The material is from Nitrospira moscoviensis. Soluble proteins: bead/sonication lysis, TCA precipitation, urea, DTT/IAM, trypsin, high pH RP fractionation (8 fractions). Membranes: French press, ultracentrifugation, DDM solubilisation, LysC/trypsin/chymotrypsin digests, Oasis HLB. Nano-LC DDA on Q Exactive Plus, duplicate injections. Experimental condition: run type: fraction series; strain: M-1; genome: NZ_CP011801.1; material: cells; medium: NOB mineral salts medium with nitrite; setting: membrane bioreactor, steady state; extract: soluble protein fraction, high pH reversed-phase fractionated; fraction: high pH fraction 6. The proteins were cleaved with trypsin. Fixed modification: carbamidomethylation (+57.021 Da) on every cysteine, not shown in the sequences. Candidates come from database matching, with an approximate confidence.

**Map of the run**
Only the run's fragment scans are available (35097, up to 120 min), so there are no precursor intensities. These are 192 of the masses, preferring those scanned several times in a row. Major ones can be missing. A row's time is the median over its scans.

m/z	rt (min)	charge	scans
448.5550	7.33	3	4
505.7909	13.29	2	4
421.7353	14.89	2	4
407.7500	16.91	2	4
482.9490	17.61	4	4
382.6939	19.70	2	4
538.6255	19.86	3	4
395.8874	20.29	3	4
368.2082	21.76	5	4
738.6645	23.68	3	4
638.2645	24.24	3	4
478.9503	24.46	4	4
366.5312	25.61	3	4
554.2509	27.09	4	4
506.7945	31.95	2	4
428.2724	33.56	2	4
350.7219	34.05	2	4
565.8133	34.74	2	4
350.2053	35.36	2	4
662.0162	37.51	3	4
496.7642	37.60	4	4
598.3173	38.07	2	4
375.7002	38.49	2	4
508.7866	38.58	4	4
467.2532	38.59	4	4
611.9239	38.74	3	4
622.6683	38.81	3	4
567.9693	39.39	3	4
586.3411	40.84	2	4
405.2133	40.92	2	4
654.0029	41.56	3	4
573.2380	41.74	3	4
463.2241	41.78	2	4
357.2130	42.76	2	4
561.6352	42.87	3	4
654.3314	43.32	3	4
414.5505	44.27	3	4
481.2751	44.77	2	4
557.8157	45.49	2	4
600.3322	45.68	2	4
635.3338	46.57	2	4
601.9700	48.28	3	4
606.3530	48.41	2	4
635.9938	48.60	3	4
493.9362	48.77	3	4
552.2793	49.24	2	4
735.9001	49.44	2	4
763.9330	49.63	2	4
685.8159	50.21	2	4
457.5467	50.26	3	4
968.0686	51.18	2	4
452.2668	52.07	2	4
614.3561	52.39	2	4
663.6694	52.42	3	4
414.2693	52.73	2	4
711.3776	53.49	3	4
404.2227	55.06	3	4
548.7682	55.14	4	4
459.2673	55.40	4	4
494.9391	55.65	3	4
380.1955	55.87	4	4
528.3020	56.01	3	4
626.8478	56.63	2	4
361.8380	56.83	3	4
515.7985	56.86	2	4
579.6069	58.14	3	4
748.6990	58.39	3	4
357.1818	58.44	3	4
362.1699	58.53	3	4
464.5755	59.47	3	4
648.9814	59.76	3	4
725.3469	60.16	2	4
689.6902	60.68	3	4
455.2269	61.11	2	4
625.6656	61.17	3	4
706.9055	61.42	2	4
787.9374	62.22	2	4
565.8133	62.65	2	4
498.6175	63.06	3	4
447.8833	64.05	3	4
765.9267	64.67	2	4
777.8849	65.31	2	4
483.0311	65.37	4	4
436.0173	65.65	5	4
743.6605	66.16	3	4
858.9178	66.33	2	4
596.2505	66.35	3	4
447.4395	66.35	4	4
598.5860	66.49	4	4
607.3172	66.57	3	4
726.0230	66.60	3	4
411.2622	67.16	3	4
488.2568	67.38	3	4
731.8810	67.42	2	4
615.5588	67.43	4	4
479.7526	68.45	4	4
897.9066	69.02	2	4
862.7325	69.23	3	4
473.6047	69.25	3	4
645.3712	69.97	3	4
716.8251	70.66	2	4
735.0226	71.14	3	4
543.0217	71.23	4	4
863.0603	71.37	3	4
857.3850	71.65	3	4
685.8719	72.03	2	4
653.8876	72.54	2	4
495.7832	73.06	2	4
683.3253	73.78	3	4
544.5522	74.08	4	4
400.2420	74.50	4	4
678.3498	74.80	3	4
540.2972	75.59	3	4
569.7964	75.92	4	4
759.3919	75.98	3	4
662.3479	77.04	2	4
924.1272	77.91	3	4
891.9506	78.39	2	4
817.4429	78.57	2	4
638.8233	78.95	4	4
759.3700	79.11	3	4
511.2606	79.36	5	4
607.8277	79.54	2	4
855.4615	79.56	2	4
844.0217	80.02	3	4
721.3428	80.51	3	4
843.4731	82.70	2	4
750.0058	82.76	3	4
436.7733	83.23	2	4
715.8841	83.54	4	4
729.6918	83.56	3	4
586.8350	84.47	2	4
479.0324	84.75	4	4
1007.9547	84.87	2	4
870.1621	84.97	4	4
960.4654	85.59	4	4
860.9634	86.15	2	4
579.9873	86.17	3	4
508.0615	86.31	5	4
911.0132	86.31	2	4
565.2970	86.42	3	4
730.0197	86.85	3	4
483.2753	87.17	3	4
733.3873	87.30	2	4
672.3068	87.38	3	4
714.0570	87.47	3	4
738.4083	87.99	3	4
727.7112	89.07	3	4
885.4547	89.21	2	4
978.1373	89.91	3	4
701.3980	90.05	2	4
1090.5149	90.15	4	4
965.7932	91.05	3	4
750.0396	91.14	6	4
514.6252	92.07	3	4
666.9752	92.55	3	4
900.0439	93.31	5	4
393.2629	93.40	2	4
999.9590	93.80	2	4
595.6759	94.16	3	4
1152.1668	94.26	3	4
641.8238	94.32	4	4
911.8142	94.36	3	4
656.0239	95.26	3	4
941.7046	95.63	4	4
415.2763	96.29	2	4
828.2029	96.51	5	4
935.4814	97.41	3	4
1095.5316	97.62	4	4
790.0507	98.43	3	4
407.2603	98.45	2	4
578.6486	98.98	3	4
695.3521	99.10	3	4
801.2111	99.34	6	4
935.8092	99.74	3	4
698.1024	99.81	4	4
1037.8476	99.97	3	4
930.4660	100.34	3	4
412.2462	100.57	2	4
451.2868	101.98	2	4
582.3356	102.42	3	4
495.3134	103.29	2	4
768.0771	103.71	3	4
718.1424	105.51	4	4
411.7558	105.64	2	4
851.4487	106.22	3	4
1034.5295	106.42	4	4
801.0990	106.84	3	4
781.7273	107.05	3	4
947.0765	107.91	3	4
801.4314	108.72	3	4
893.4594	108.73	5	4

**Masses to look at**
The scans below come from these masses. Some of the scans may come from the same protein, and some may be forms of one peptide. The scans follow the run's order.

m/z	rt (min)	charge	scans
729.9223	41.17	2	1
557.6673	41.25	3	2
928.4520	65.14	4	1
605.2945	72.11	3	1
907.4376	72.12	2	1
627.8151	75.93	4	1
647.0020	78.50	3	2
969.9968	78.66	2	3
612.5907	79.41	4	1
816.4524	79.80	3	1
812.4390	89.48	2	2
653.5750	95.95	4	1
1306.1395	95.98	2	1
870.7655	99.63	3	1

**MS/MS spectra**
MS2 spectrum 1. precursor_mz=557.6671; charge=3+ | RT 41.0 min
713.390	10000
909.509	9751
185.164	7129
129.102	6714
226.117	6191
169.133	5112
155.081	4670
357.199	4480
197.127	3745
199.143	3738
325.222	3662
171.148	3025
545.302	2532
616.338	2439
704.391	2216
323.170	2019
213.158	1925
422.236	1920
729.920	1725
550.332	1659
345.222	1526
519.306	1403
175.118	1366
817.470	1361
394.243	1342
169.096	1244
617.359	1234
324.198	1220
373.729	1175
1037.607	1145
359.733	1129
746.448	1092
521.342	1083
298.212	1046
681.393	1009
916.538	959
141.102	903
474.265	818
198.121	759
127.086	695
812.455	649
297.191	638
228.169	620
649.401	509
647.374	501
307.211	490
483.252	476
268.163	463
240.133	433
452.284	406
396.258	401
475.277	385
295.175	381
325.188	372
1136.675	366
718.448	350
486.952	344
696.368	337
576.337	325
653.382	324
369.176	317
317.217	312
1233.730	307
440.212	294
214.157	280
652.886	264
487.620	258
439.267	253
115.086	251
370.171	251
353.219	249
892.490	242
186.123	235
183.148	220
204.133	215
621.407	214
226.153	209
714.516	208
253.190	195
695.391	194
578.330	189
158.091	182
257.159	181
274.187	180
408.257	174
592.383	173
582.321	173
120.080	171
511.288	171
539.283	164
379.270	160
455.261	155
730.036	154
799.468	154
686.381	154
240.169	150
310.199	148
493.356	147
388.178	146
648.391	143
Potential peptides: {"LVPGAPVKPVPAAEAVR": "99%"}
Source protein: RND efflux system, membrane fusion protein (NITMOv2_0024, A0A0K2G6A9)
Peak labels: y_1 at 175.118, y_2 at 274.187, y_3 at 345.222, y_4 at 474.265, y_5 at 545.302, y_6 at 616.338, y_7 at 713.390, y_7++ at 357.199, y_8 at 812.455, y_9 at 909.509, y_9++ at 455.261, y_10 at 1037.607, y_10++ at 519.306, y_11 at 1136.675, y_12 at 1233.730, y_12++ at 617.359, y_13++ at 652.886, y_14++ at 681.393, y_15++ at 729.920, y_15+++ at 486.952, b_2 at 213.158, y_1-NH3 at 158.091, y_2-NH3 at 257.159, y_7-NH3 at 696.368, y_9-NH3 at 892.490, a_2 at 185.164, int(PG-CO) at 127.086, int(AP-CO) at 141.102, int(PG) at 155.081, int(AP) at 169.096, int(VP-CO) at 169.133, int(VP) at 197.127, int(PGA) at 226.117, int(KP) at 226.153, int(VK) at 228.169, int(PAA) at 240.133, int(APV) at 268.163, int(PGAP) at 323.170, int(PVK) at 325.222, int(PAAE) at 369.176, int(APVK) at 396.258, int(PGAPV) at 422.236, int(PAAEA) at 440.212, int(PVKPV) at 521.342, int(PAAEAV) at 539.283, int(PGAPVK) at 550.332, y_13++ isotope at 653.382
Looks chimeric with: VVVIGATGTIGK (2+), giving b_2 at 199.143, y_2 at 204.133, b_3 at 298.212, y_3 at 317.217, y_8 at 704.391, y_9 at 817.470, y_10 at 916.538

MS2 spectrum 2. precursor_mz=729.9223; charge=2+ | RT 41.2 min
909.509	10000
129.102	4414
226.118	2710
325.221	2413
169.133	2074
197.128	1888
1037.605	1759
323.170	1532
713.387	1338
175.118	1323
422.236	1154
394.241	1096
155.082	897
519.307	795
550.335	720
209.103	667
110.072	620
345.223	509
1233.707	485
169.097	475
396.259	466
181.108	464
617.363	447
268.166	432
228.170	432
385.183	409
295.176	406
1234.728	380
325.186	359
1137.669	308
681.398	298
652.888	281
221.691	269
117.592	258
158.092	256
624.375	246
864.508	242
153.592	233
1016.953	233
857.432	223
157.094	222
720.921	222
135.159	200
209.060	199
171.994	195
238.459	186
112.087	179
Against scan 1, the neutral mass is about 212.15 Da lighter. Recurring here: scan 1's y_7, y_9, y_10, y_10++, y_12, y_12++, y_13++ and y_14++.
Potential peptides: {"PGAPVKPVPAAEAVR": "99%"}
Source protein: RND efflux system, membrane fusion protein (NITMOv2_0024, A0A0K2G6A9)
Peak labels: y_1 at 175.118, y_3 at 345.223, y_7 at 713.387, y_9 at 909.509, y_10 at 1037.605, y_10++ at 519.307, y_12 at 1233.707, y_12++ at 617.363, y_13++ at 652.888, y_14++ at 681.398, b_2 at 155.082, b_3 at 226.118, b_4 at 323.170, b_5 at 422.236, b_6 at 550.335, y_1-NH3 at 158.092, a_4 at 295.176, a_5 at 394.241, precursor-H2O++ at 720.921, int(AP) at 169.097, int(PV-CO) at 169.133, int(PV) at 197.128, int(VK) at 228.170, int(APV) at 268.166, int(GAPV) at 325.186, int(PVK) at 325.221, int(APVK) at 396.259, imm. R-NH3 at 112.087

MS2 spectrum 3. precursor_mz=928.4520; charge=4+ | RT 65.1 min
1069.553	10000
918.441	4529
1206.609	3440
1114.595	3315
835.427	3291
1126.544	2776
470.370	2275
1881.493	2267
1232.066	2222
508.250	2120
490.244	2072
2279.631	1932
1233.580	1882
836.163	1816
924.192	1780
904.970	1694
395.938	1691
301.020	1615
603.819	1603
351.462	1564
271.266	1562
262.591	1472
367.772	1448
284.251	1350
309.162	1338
Potential peptides: {"ELGAHVEVIGN(deam)KPDGMNINAGCGAVHPEQLQEAVR": "35%", "ELGAHVEVIGNKPDGMNINAGCGAVHPEQLQEAVR via the M+1 peak": "15%", "ELGAHVEVIGNKPDGMN(deam)INAGCGAVHPEQLQEAVR": "10%"}
Source protein: Phosphoglucosamine mutase (glmM, A0A0K2GC66), if the peptide is right
Peak labels (first sequence): y_9 at 1069.553, y_10 at 1206.609, y_10++ at 603.819, y_17++ at 918.441, y_23++ at 1232.066, b_5 at 508.250, b_8 at 835.427, b_5-H2O at 490.244, precursor-NH3++++ at 924.192

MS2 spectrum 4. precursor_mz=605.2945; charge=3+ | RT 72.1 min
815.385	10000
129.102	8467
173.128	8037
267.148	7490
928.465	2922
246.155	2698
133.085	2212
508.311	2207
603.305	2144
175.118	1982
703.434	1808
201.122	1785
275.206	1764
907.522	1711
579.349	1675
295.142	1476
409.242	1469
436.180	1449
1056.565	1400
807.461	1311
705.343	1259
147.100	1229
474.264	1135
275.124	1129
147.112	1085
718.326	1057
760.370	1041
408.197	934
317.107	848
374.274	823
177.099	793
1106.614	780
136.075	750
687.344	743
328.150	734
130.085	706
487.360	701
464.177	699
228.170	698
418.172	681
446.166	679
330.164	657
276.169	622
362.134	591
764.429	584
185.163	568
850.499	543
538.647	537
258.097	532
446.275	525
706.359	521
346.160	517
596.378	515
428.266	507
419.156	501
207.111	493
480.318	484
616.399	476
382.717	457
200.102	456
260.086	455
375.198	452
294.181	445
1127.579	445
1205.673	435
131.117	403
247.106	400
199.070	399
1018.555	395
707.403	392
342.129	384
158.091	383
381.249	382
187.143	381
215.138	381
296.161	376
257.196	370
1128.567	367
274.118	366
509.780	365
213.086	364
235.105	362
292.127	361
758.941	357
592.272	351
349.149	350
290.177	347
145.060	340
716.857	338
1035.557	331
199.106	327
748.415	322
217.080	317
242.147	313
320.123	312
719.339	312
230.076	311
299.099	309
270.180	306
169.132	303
Potential peptides: {"FFSGDGFKLPDEVEAR": "99%"}
Source protein: Phosphoglucosamine mutase (glmM, A0A0K2GC66)
Peak labels: y_1 at 175.118, y_2 at 246.155, y_3 at 375.198, y_4 at 474.264, y_5 at 603.305, y_6 at 718.326, y_7 at 815.385, y_7++ at 408.197, y_8 at 928.465, y_9 at 1056.565, y_13++ at 716.857, y_14++ at 760.370, b_2 at 295.142, y_1-NH3 at 158.091, a_2 at 267.148, int(GDG) at 230.076, int(SGD) at 260.086, int(FSG-H2O) at 274.118, int(FSG) at 292.127, int(SGDG) at 317.107, int(DGF) at 320.123, int(PDE) at 342.129, int(GFKL) at 446.275

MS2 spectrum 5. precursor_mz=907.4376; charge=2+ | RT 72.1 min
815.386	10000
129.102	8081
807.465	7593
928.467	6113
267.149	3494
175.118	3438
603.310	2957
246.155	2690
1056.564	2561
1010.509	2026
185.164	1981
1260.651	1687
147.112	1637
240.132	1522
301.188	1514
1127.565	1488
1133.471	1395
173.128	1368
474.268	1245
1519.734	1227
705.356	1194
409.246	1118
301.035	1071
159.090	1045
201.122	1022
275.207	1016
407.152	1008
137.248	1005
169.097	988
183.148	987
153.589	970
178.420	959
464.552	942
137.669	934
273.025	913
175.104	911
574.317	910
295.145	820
Same neutral mass as scan 4, in a different charge state and at about the same time. Shared peaks include scan 4's b_2, y_1, y_2, y_4, y_5, y_7, y_8 and y_9.
Potential peptides: {"FFSGDGFKLPDEVEAR": "99%"}
Source protein: Phosphoglucosamine mutase (glmM, A0A0K2GC66)
Peak labels: y_1 at 175.118, y_2 at 246.155, y_4 at 474.268, y_5 at 603.310, y_7 at 815.386, y_8 at 928.467, y_9 at 1056.564, y_11 at 1260.651, y_14 at 1519.734, b_2 at 295.145, a_2 at 267.149, int(FSGD) at 407.152

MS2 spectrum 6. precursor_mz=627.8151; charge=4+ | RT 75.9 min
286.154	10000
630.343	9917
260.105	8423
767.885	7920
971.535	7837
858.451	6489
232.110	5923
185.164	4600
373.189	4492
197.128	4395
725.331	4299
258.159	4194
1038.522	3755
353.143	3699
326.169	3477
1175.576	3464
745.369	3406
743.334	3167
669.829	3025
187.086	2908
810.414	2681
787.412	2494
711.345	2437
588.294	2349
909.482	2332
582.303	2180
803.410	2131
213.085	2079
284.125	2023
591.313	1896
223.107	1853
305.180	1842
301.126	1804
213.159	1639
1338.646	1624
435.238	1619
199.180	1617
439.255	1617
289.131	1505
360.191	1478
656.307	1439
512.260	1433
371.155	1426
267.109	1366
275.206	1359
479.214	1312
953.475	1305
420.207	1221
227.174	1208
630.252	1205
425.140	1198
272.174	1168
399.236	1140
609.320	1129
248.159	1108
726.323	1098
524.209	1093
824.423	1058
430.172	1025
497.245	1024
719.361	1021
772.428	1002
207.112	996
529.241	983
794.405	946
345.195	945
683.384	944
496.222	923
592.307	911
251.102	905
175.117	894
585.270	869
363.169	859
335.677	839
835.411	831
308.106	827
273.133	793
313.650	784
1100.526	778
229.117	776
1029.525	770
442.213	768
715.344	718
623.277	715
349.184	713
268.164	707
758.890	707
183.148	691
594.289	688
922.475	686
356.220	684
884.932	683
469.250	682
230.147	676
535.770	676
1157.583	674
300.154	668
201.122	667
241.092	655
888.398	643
Potential peptides: unidentified

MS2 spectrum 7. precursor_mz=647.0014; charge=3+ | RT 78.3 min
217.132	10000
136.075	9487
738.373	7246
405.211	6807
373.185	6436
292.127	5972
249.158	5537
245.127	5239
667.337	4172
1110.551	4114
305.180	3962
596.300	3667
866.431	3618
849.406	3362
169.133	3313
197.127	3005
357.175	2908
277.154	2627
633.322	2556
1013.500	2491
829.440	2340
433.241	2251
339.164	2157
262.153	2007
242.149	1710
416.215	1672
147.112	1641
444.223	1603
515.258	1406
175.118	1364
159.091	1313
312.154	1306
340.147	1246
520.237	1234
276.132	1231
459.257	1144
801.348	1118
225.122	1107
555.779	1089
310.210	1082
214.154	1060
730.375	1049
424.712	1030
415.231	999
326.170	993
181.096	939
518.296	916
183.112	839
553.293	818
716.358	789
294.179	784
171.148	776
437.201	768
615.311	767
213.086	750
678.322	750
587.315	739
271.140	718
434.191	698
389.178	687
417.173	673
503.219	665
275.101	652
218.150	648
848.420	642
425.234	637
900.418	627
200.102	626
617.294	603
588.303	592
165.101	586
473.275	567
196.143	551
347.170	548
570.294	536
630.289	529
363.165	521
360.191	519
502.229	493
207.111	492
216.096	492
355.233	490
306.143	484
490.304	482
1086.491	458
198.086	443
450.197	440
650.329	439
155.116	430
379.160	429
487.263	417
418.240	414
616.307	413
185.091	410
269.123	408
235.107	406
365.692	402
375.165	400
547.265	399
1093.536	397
Potential peptides: {"LYQIDPVPFQAAYQSAK": "99%"}
Source protein: RND efflux system, membrane fusion protein (NITMOv2_0024, A0A0K2G6A9)
Peak labels: y_1 at 147.112, y_2 at 218.150, y_3 at 305.180, y_4 at 433.241, y_5 at 596.300, y_6 at 667.337, y_7 at 738.373, y_8 at 866.431, y_9 at 1013.500, y_10 at 1110.551, y_10++ at 555.779, b_2 at 277.154, b_3 at 405.211, b_4 at 518.296, b_5 at 633.322, b_6 at 730.375, b_7 at 829.440, y_4-H2O at 415.231, y_4-NH3 at 416.215, y_8-H2O at 848.420, y_8-NH3 at 849.406, y_8-H2O++ at 424.712, y_10-NH3++ at 547.265, b_5-H2O at 615.311, a_2 at 249.158, int(PV-CO) at 169.133, int(DP-CO) at 185.091, int(PV) at 197.127, int(QS-H2O) at 198.086, int(QA) at 200.102, int(AY-CO) at 207.111, int(DP) at 213.086, int(QI-CO) at 214.154, int(QS) at 216.096, int(PF-CO) at 217.132, int(AY) at 235.107, int(QI) at 242.149, int(PF) at 245.127, int(QAA) at 271.140, int(FQ) at 276.132, int(YQ) at 292.127, int(PVP) at 294.179, int(AAY) at 306.143, int(DPV) at 312.154, int(IDP) at 326.170, int(FQA) at 347.170, int(QID) at 357.175, int(AYQ) at 363.165, int(PFQ) at 373.185, int(YQS) at 379.160, int(IDPV) at 425.234, int(PFQA) at 444.223, int(AYQS) at 450.197, int(PFQAA) at 515.258, int(YQID) at 520.237, int(PFQAAY) at 678.322, imm. Y at 136.075

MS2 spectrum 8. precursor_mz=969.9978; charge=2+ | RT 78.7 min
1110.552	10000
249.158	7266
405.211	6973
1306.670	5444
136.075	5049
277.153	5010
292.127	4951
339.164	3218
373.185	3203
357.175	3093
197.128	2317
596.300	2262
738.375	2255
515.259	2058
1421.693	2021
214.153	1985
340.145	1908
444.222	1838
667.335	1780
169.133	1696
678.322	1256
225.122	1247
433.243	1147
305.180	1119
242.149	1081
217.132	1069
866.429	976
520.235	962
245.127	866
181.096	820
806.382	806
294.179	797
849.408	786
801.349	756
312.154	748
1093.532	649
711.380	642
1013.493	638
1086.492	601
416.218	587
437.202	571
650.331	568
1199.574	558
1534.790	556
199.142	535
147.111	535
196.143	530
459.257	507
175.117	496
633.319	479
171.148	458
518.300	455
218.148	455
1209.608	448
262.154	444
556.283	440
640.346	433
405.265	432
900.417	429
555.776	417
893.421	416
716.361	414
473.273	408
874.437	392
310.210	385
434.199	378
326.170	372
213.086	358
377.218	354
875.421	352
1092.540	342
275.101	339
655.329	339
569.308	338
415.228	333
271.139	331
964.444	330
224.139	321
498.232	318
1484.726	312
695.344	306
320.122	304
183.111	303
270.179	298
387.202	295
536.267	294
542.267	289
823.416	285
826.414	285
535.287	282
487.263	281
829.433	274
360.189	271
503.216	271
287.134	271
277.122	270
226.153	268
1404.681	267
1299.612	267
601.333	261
Same neutral mass as scan 7, at another charge and at about the same time. Recurring here: that scan's y_4, y_5, y_6, y_7, y_8, y_9, y_10 and y_10++.
Potential peptides: {"LYQIDPVPFQAAYQSAK": "99%"}
Source protein: RND efflux system, membrane fusion protein (NITMOv2_0024, A0A0K2G6A9)
Peak labels: y_1 at 147.111, y_2 at 218.148, y_3 at 305.180, y_4 at 433.243, y_5 at 596.300, y_6 at 667.335, y_7 at 738.375, y_8 at 866.429, y_9 at 1013.493, y_10 at 1110.552, y_10++ at 555.776, y_11 at 1209.608, y_12 at 1306.670, y_13 at 1421.693, y_14 at 1534.790, b_2 at 277.153, b_3 at 405.211, b_4 at 518.300, b_5 at 633.319, b_7 at 829.433, y_4-H2O at 415.228, y_4-NH3 at 416.218, y_8-NH3 at 849.408, y_10-H2O at 1092.540, y_10-NH3 at 1093.532, y_13-NH3 at 1404.681, y_15-NH3++ at 823.416, b_3-H2O at 387.202, a_2 at 249.158, a_3 at 377.218, int(PV-CO) at 169.133, int(PV) at 197.128, int(DP) at 213.086, int(QI-CO) at 214.153, int(PF-CO) at 217.132, int(QI) at 242.149, int(PF) at 245.127, int(QAA) at 271.139, int(QSA) at 287.134, int(YQ) at 292.127, int(PVP) at 294.179, int(DPV) at 312.154, int(IDP) at 326.170, int(QID) at 357.175, int(PFQ) at 373.185, int(QAAY) at 434.199, int(PFQA) at 444.222, int(PFQAA) at 515.259, int(YQID) at 520.235, int(PVPFQ) at 569.308, int(PFQAAY) at 678.322, imm. Y at 136.075

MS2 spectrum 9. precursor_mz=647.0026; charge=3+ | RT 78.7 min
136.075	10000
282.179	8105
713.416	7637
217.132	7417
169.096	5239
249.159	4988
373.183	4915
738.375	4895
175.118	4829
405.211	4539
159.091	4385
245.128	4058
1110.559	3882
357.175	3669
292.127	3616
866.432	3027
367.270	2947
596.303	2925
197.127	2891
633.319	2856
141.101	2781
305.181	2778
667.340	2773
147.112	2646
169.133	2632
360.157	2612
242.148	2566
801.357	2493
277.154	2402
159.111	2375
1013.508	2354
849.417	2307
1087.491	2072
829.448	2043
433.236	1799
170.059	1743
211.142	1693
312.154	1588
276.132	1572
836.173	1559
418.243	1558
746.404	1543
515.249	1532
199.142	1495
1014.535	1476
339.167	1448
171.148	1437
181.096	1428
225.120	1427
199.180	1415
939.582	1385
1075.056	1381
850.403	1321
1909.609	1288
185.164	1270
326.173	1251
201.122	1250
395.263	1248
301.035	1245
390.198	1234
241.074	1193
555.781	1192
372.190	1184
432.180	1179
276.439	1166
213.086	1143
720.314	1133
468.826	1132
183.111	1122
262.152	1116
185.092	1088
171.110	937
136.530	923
The same precursor as scan 7 and at about the same time. Shared peaks include that scan's y_4, y_5, y_6, y_7, y_8, y_9, y_10 and y_10++.
Potential peptides: {"LYQIDPVPFQAAYQSAK": "99%"}
Source protein: RND efflux system, membrane fusion protein (NITMOv2_0024, A0A0K2G6A9)
Peak labels: y_1 at 147.112, y_3 at 305.181, y_4 at 433.236, y_5 at 596.303, y_6 at 667.340, y_7 at 738.375, y_8 at 866.432, y_9 at 1013.508, y_10 at 1110.559, y_10++ at 555.781, b_2 at 277.154, b_3 at 405.211, b_5 at 633.319, b_7 at 829.448, y_2-NH3 at 201.122, a_2 at 249.159, int(DPV) at 312.154, int(IDP) at 326.173, int(QID) at 357.175, int(PFQ) at 373.183, imm. Y at 136.075

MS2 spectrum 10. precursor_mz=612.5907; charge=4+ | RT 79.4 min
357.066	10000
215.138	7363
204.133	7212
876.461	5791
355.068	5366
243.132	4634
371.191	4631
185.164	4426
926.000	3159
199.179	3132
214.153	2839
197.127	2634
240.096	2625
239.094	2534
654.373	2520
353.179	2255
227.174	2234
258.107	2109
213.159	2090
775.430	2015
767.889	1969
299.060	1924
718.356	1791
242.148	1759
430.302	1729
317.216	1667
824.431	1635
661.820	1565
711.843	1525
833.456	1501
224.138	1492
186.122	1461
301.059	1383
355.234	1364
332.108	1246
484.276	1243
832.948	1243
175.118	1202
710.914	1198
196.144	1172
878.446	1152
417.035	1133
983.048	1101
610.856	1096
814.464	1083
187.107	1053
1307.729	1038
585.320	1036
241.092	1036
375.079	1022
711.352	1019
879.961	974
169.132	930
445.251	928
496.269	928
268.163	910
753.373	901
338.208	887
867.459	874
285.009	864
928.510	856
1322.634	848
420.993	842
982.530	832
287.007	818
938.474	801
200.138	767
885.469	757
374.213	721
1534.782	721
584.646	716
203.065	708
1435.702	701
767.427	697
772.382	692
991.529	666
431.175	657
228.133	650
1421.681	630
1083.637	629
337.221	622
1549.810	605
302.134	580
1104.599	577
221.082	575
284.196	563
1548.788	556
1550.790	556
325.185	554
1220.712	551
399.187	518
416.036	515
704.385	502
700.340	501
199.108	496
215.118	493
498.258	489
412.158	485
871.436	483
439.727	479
Potential peptides: {"IEQLIVSDEISHLRPTADLIGK": "99%"}
Source protein: Phosphoglucosamine mutase (glmM, A0A0K2GC66)
Peak labels: y_2 at 204.133, y_3 at 317.216, y_4 at 430.302, y_8 at 814.464, y_10 at 1083.637, y_11 at 1220.712, y_11++ at 610.856, y_12 at 1307.729, y_12++ at 654.373, y_13++ at 710.914, y_14++ at 775.430, y_15++ at 832.948, y_16++ at 876.461, y_16+++ at 584.646, y_17++ at 926.000, y_18++ at 982.530, b_2 at 243.132, b_3 at 371.191, b_4 at 484.276, y_2-H2O at 186.122, y_2-NH3 at 187.107, y_15-NH3++ at 824.431, y_16-H2O++ at 867.459, b_3-H2O at 353.179, a_2 at 215.138, int(LIG) at 284.196, int(VSD) at 302.134, int(SDE) at 332.108, int(QLI) at 355.234, int(VSDE) at 431.175, y_15++ isotope at 833.456

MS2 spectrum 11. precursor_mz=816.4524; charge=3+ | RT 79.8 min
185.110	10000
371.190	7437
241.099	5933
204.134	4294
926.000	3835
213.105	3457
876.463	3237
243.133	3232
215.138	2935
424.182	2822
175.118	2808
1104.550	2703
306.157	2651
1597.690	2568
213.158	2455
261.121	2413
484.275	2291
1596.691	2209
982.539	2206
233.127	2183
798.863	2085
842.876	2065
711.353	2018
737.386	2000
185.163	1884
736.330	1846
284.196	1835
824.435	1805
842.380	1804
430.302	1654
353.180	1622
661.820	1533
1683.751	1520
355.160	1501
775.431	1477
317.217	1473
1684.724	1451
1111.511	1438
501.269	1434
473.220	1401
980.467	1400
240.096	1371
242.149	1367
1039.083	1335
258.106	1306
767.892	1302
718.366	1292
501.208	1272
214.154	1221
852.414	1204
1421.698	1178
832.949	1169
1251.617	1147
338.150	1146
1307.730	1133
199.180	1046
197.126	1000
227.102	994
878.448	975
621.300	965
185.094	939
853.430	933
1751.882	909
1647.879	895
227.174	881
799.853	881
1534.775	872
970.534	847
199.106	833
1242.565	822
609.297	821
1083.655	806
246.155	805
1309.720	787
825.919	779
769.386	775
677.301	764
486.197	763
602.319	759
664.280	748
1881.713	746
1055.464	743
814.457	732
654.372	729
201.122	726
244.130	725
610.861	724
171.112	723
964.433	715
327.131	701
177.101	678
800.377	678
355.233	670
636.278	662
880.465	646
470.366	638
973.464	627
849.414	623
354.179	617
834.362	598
The same neutral mass as scan 10, in a different charge state and at about the same time. Shared peaks include scan 10's y_11++, y_12, y_12++, y_14++, y_15++, y_16++, y_17++ and y_18++.
Potential peptides: {"IEQLIVSDEISHLRPTADLIGK": "99%"}
Source protein: Phosphoglucosamine mutase (glmM, A0A0K2GC66)
Peak labels: y_2 at 204.134, y_3 at 317.217, y_4 at 430.302, y_8 at 814.457, y_10 at 1083.655, y_11++ at 610.861, y_12 at 1307.730, y_12++ at 654.372, y_14++ at 775.431, y_15++ at 832.949, y_16++ at 876.463, y_17++ at 926.000, y_18++ at 982.539, y_19++ at 1039.083, b_2 at 243.133, b_3 at 371.190, b_4 at 484.275, y_15-NH3 at 1647.879, y_15-NH3++ at 824.435, b_3-H2O at 353.180, b_8-H2O at 880.465, a_2 at 215.138, int(LIG) at 284.196, int(QLI) at 355.233

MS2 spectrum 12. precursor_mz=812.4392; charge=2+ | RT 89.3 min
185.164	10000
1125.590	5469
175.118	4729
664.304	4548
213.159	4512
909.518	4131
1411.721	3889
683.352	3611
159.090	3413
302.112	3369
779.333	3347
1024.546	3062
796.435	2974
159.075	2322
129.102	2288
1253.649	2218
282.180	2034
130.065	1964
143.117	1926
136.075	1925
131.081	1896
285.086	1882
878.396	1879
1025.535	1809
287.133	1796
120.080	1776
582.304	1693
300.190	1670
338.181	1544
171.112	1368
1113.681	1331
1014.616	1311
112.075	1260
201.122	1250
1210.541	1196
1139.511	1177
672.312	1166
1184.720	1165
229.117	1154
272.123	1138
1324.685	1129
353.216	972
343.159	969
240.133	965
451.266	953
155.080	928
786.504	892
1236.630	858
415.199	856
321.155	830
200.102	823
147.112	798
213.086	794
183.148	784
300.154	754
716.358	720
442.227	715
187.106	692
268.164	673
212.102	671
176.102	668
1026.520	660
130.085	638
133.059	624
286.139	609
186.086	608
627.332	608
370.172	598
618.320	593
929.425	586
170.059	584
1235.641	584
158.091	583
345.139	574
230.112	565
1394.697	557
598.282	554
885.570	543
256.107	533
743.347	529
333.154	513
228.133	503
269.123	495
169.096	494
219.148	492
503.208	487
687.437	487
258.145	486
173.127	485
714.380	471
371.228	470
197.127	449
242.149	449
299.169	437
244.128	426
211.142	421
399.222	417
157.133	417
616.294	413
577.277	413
Potential peptides: {"LVSAQTDLLTMIYR": "99%"}
Source protein: RND efflux system, membrane fusion protein (NITMOv2_0024, A0A0K2G6A9)
Peak labels: y_1 at 175.118, y_2 at 338.181, y_3 at 451.266, y_4 at 582.304, y_5 at 683.352, y_6 at 796.435, y_7 at 909.518, y_8 at 1024.546, y_9 at 1125.590, y_10 at 1253.649, y_10++ at 627.332, y_11 at 1324.685, y_12 at 1411.721, b_2 at 213.159, b_3 at 300.190, b_4 at 371.228, y_1-NH3 at 158.091, y_2-NH3 at 321.155, y_10-H2O at 1235.641, y_10-NH3 at 1236.630, y_10-H2O++ at 618.320, y_12-NH3 at 1394.697, b_3-H2O at 282.180, b_4-H2O at 353.216, a_2 at 185.164, int(SA-CO) at 131.081, int(SA) at 159.075, int(VS-H2O) at 169.096, int(VS) at 187.106, int(AQ) at 200.102, int(DL-CO) at 201.122, int(QT-H2O) at 212.102, int(DL) at 229.117, int(QT) at 230.112, int(VSA-H2O) at 240.133, int(VSA) at 258.145, int(SAQ-H2O) at 269.123, int(SAQ) at 287.133, int(QTD) at 345.139, imm. Y at 136.075

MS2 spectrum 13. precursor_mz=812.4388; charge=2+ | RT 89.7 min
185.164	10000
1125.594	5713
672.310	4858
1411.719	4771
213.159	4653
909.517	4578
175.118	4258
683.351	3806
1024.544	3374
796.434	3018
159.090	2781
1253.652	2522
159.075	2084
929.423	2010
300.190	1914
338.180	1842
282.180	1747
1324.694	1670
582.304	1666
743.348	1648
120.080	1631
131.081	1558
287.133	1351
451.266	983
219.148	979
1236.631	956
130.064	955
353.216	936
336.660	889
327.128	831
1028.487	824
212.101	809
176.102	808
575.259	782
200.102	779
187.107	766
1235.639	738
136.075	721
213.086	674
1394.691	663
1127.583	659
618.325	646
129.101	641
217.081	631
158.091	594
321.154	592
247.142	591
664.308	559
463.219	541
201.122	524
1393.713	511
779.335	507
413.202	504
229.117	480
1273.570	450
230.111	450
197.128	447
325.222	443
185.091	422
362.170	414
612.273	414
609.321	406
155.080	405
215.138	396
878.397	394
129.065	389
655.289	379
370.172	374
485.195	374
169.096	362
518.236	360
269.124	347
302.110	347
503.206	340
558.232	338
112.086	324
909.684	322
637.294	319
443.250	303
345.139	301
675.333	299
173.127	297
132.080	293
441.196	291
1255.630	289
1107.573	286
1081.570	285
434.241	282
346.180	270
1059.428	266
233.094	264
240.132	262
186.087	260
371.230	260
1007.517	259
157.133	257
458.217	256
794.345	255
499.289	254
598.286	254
The same precursor as scan 12 and at about the same time. Recurring here: scan 12's y_5, y_6, y_7, y_8, y_9, y_10, y_11 and y_12.
Potential peptides: {"LVSAQTDLLTMIYR": "99%"}
Source protein: RND efflux system, membrane fusion protein (NITMOv2_0024, A0A0K2G6A9)
Peak labels: y_1 at 175.118, y_2 at 338.180, y_3 at 451.266, y_4 at 582.304, y_5 at 683.351, y_6 at 796.434, y_7 at 909.517, y_8 at 1024.544, y_9 at 1125.594, y_10 at 1253.652, y_11 at 1324.694, y_12 at 1411.719, b_2 at 213.159, b_3 at 300.190, b_4 at 371.230, b_5 at 499.289, y_1-NH3 at 158.091, y_2-NH3 at 321.154, y_3-NH3 at 434.241, y_8-NH3 at 1007.517, y_9-H2O at 1107.573, y_10-H2O at 1235.639, y_10-NH3 at 1236.631, y_10-H2O++ at 618.325, y_12-H2O at 1393.713, y_12-NH3 at 1394.691, b_3-H2O at 282.180, b_4-H2O at 353.216, a_2 at 185.164, int(SA-CO) at 131.081, int(SA) at 159.075, int(VS-H2O) at 169.096, int(VS) at 187.107, int(LT-H2O) at 197.128, int(AQ) at 200.102, int(DL-CO) at 201.122, int(QT-H2O) at 212.101, int(LT) at 215.138, int(TD) at 217.081, int(DL) at 229.117, int(QT) at 230.111, int(TM) at 233.094, int(SAQ-H2O) at 269.124, int(SAQ) at 287.133, int(QTD-H2O) at 327.128, int(QTD) at 345.139, int(LTM) at 346.180, int(TDLL) at 443.250, imm. R-NH3 at 112.086, imm. Y at 136.075

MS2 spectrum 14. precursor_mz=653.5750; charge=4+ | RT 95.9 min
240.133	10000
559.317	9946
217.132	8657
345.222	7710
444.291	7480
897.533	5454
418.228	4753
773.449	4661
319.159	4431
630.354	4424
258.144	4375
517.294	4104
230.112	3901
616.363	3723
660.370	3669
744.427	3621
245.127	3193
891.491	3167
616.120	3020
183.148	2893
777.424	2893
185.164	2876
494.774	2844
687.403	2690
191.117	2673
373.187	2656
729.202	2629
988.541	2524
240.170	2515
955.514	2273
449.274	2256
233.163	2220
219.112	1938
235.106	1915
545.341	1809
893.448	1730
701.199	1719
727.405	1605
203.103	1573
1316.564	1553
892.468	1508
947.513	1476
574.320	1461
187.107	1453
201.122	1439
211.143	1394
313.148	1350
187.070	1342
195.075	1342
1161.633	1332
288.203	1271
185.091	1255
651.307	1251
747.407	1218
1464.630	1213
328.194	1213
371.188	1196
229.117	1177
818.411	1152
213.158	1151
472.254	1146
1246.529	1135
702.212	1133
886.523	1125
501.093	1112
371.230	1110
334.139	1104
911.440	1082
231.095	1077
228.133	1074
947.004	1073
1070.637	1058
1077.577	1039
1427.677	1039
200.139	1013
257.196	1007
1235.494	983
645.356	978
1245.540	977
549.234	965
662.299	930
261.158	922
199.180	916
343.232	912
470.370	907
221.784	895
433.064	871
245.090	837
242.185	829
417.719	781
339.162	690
Potential peptides: {"GTVIFADGSTYAHEGVLDFADVGLR via the M+1 peak": "90%"}
Source protein: RND efflux system, membrane fusion protein (NITMOv2_0024, A0A0K2G6A9)
Peak labels: y_2 at 288.203, y_3 at 345.222, y_4 at 444.291, y_5 at 559.317, y_6 at 630.354, y_7 at 777.424, y_11 at 1161.633, b_3 at 258.144, b_4 at 371.230, y_3-NH3 at 328.194, b_3-H2O at 240.133, a_4 at 343.232, int(FAD) at 334.139

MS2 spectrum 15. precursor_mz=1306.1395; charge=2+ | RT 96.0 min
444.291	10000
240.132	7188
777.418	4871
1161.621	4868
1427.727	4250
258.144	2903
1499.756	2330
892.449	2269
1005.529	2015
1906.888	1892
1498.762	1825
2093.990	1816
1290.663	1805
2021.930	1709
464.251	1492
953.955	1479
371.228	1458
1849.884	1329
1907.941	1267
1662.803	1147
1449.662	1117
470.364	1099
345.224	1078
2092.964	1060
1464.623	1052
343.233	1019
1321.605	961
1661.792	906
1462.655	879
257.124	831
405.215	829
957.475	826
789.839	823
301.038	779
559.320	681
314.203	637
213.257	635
Potential peptides: {"GTVIFADGSTYAHEGVLDFADVGLR via the M+1 peak": "99%"}
Source protein: RND efflux system, membrane fusion protein (NITMOv2_0024, A0A0K2G6A9)
Peak labels: y_3 at 345.224, y_4 at 444.291, y_5 at 559.320, y_7 at 777.418, y_8 at 892.449, y_9 at 1005.529, y_11 at 1161.621, y_12 at 1290.663, y_13 at 1427.727, y_14 at 1498.762, y_17 at 1849.884, y_18++ at 953.955, y_19 at 2021.930, y_20 at 2092.964, b_3 at 258.144, b_4 at 371.228, b_14 at 1449.662, b_3-H2O at 240.132, a_4 at 343.233, y_14 isotope at 1499.756

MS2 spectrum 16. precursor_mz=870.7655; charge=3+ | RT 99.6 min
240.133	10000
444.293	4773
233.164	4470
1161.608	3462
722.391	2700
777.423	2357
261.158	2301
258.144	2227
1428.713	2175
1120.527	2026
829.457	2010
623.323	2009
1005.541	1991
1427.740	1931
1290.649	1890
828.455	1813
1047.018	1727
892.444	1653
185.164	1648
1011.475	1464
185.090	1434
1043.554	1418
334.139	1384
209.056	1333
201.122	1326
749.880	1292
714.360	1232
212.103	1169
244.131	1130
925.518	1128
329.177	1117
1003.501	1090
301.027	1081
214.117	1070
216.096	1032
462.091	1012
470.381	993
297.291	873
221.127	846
Potential peptides: {"GTVIFADGSTYAHEGVLDFADVGLR": "99%"}
Source protein: RND efflux system, membrane fusion protein (NITMOv2_0024, A0A0K2G6A9)
Peak labels: y_4 at 444.293, y_7 at 777.423, y_8 at 892.444, y_9 at 1005.541, y_11 at 1161.608, y_12 at 1290.649, y_13 at 1427.740, y_13++ at 714.360, y_14++ at 749.880, y_19++ at 1011.475, y_20++ at 1047.018, y_21++ at 1120.527, b_3 at 258.144, b_3-H2O at 240.133, int(TV) at 201.122, int(IF-CO) at 233.164, int(IF) at 261.158, int(FAD) at 334.139

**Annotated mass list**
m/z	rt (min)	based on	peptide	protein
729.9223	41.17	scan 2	PGAPVKPVPAAEAVR	RND efflux system, membrane fusion protein (A0A0K2G6A9)
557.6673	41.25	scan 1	LVPGAPVKPVPAAEAVR	RND efflux system, membrane fusion protein (A0A0K2G6A9)
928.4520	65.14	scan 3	ELGAHVEVIGN(deam)KPDGMNINAGCGAVHPEQLQEAVR (only a guess)	glmM, if the peptide is right
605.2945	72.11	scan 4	FFSGDGFKLPDEVEAR	glmM
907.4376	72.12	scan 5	FFSGDGFKLPDEVEAR	glmM
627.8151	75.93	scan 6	not assigned	-
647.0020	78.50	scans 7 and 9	LYQIDPVPFQAAYQSAK	RND efflux system, membrane fusion protein (A0A0K2G6A9)
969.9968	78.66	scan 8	LYQIDPVPFQAAYQSAK	RND efflux system, membrane fusion protein (A0A0K2G6A9)
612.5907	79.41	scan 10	IEQLIVSDEISHLRPTADLIGK	glmM
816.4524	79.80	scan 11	IEQLIVSDEISHLRPTADLIGK	glmM
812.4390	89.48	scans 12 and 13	LVSAQTDLLTMIYR	RND efflux system, membrane fusion protein (A0A0K2G6A9)
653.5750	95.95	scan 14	GTVIFADGSTYAHEGVLDFADVGLR via the M+1 peak	RND efflux system, membrane fusion protein (A0A0K2G6A9)
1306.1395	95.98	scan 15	GTVIFADGSTYAHEGVLDFADVGLR via the M+1 peak	RND efflux system, membrane fusion protein (A0A0K2G6A9)
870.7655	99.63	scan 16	GTVIFADGSTYAHEGVLDFADVGLR	RND efflux system, membrane fusion protein (A0A0K2G6A9)

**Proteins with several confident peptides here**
- Scans 1, 2, 7, 8, 9, 12, 13, 14, 15 and 16: 5 peptides of RND efflux system, membrane fusion protein (NITMOv2_0024, A0A0K2G6A9). These scans cover residues 98-114, 199-212, 249-273 and 371-387 of its 415 residues.
- Scans 4, 5, 10 and 11: 2 peptides of Phosphoglucosamine mutase (glmM, A0A0K2GC66). These scans cover residues 120-157 of its 457 residues. Scan 3 may belong here too.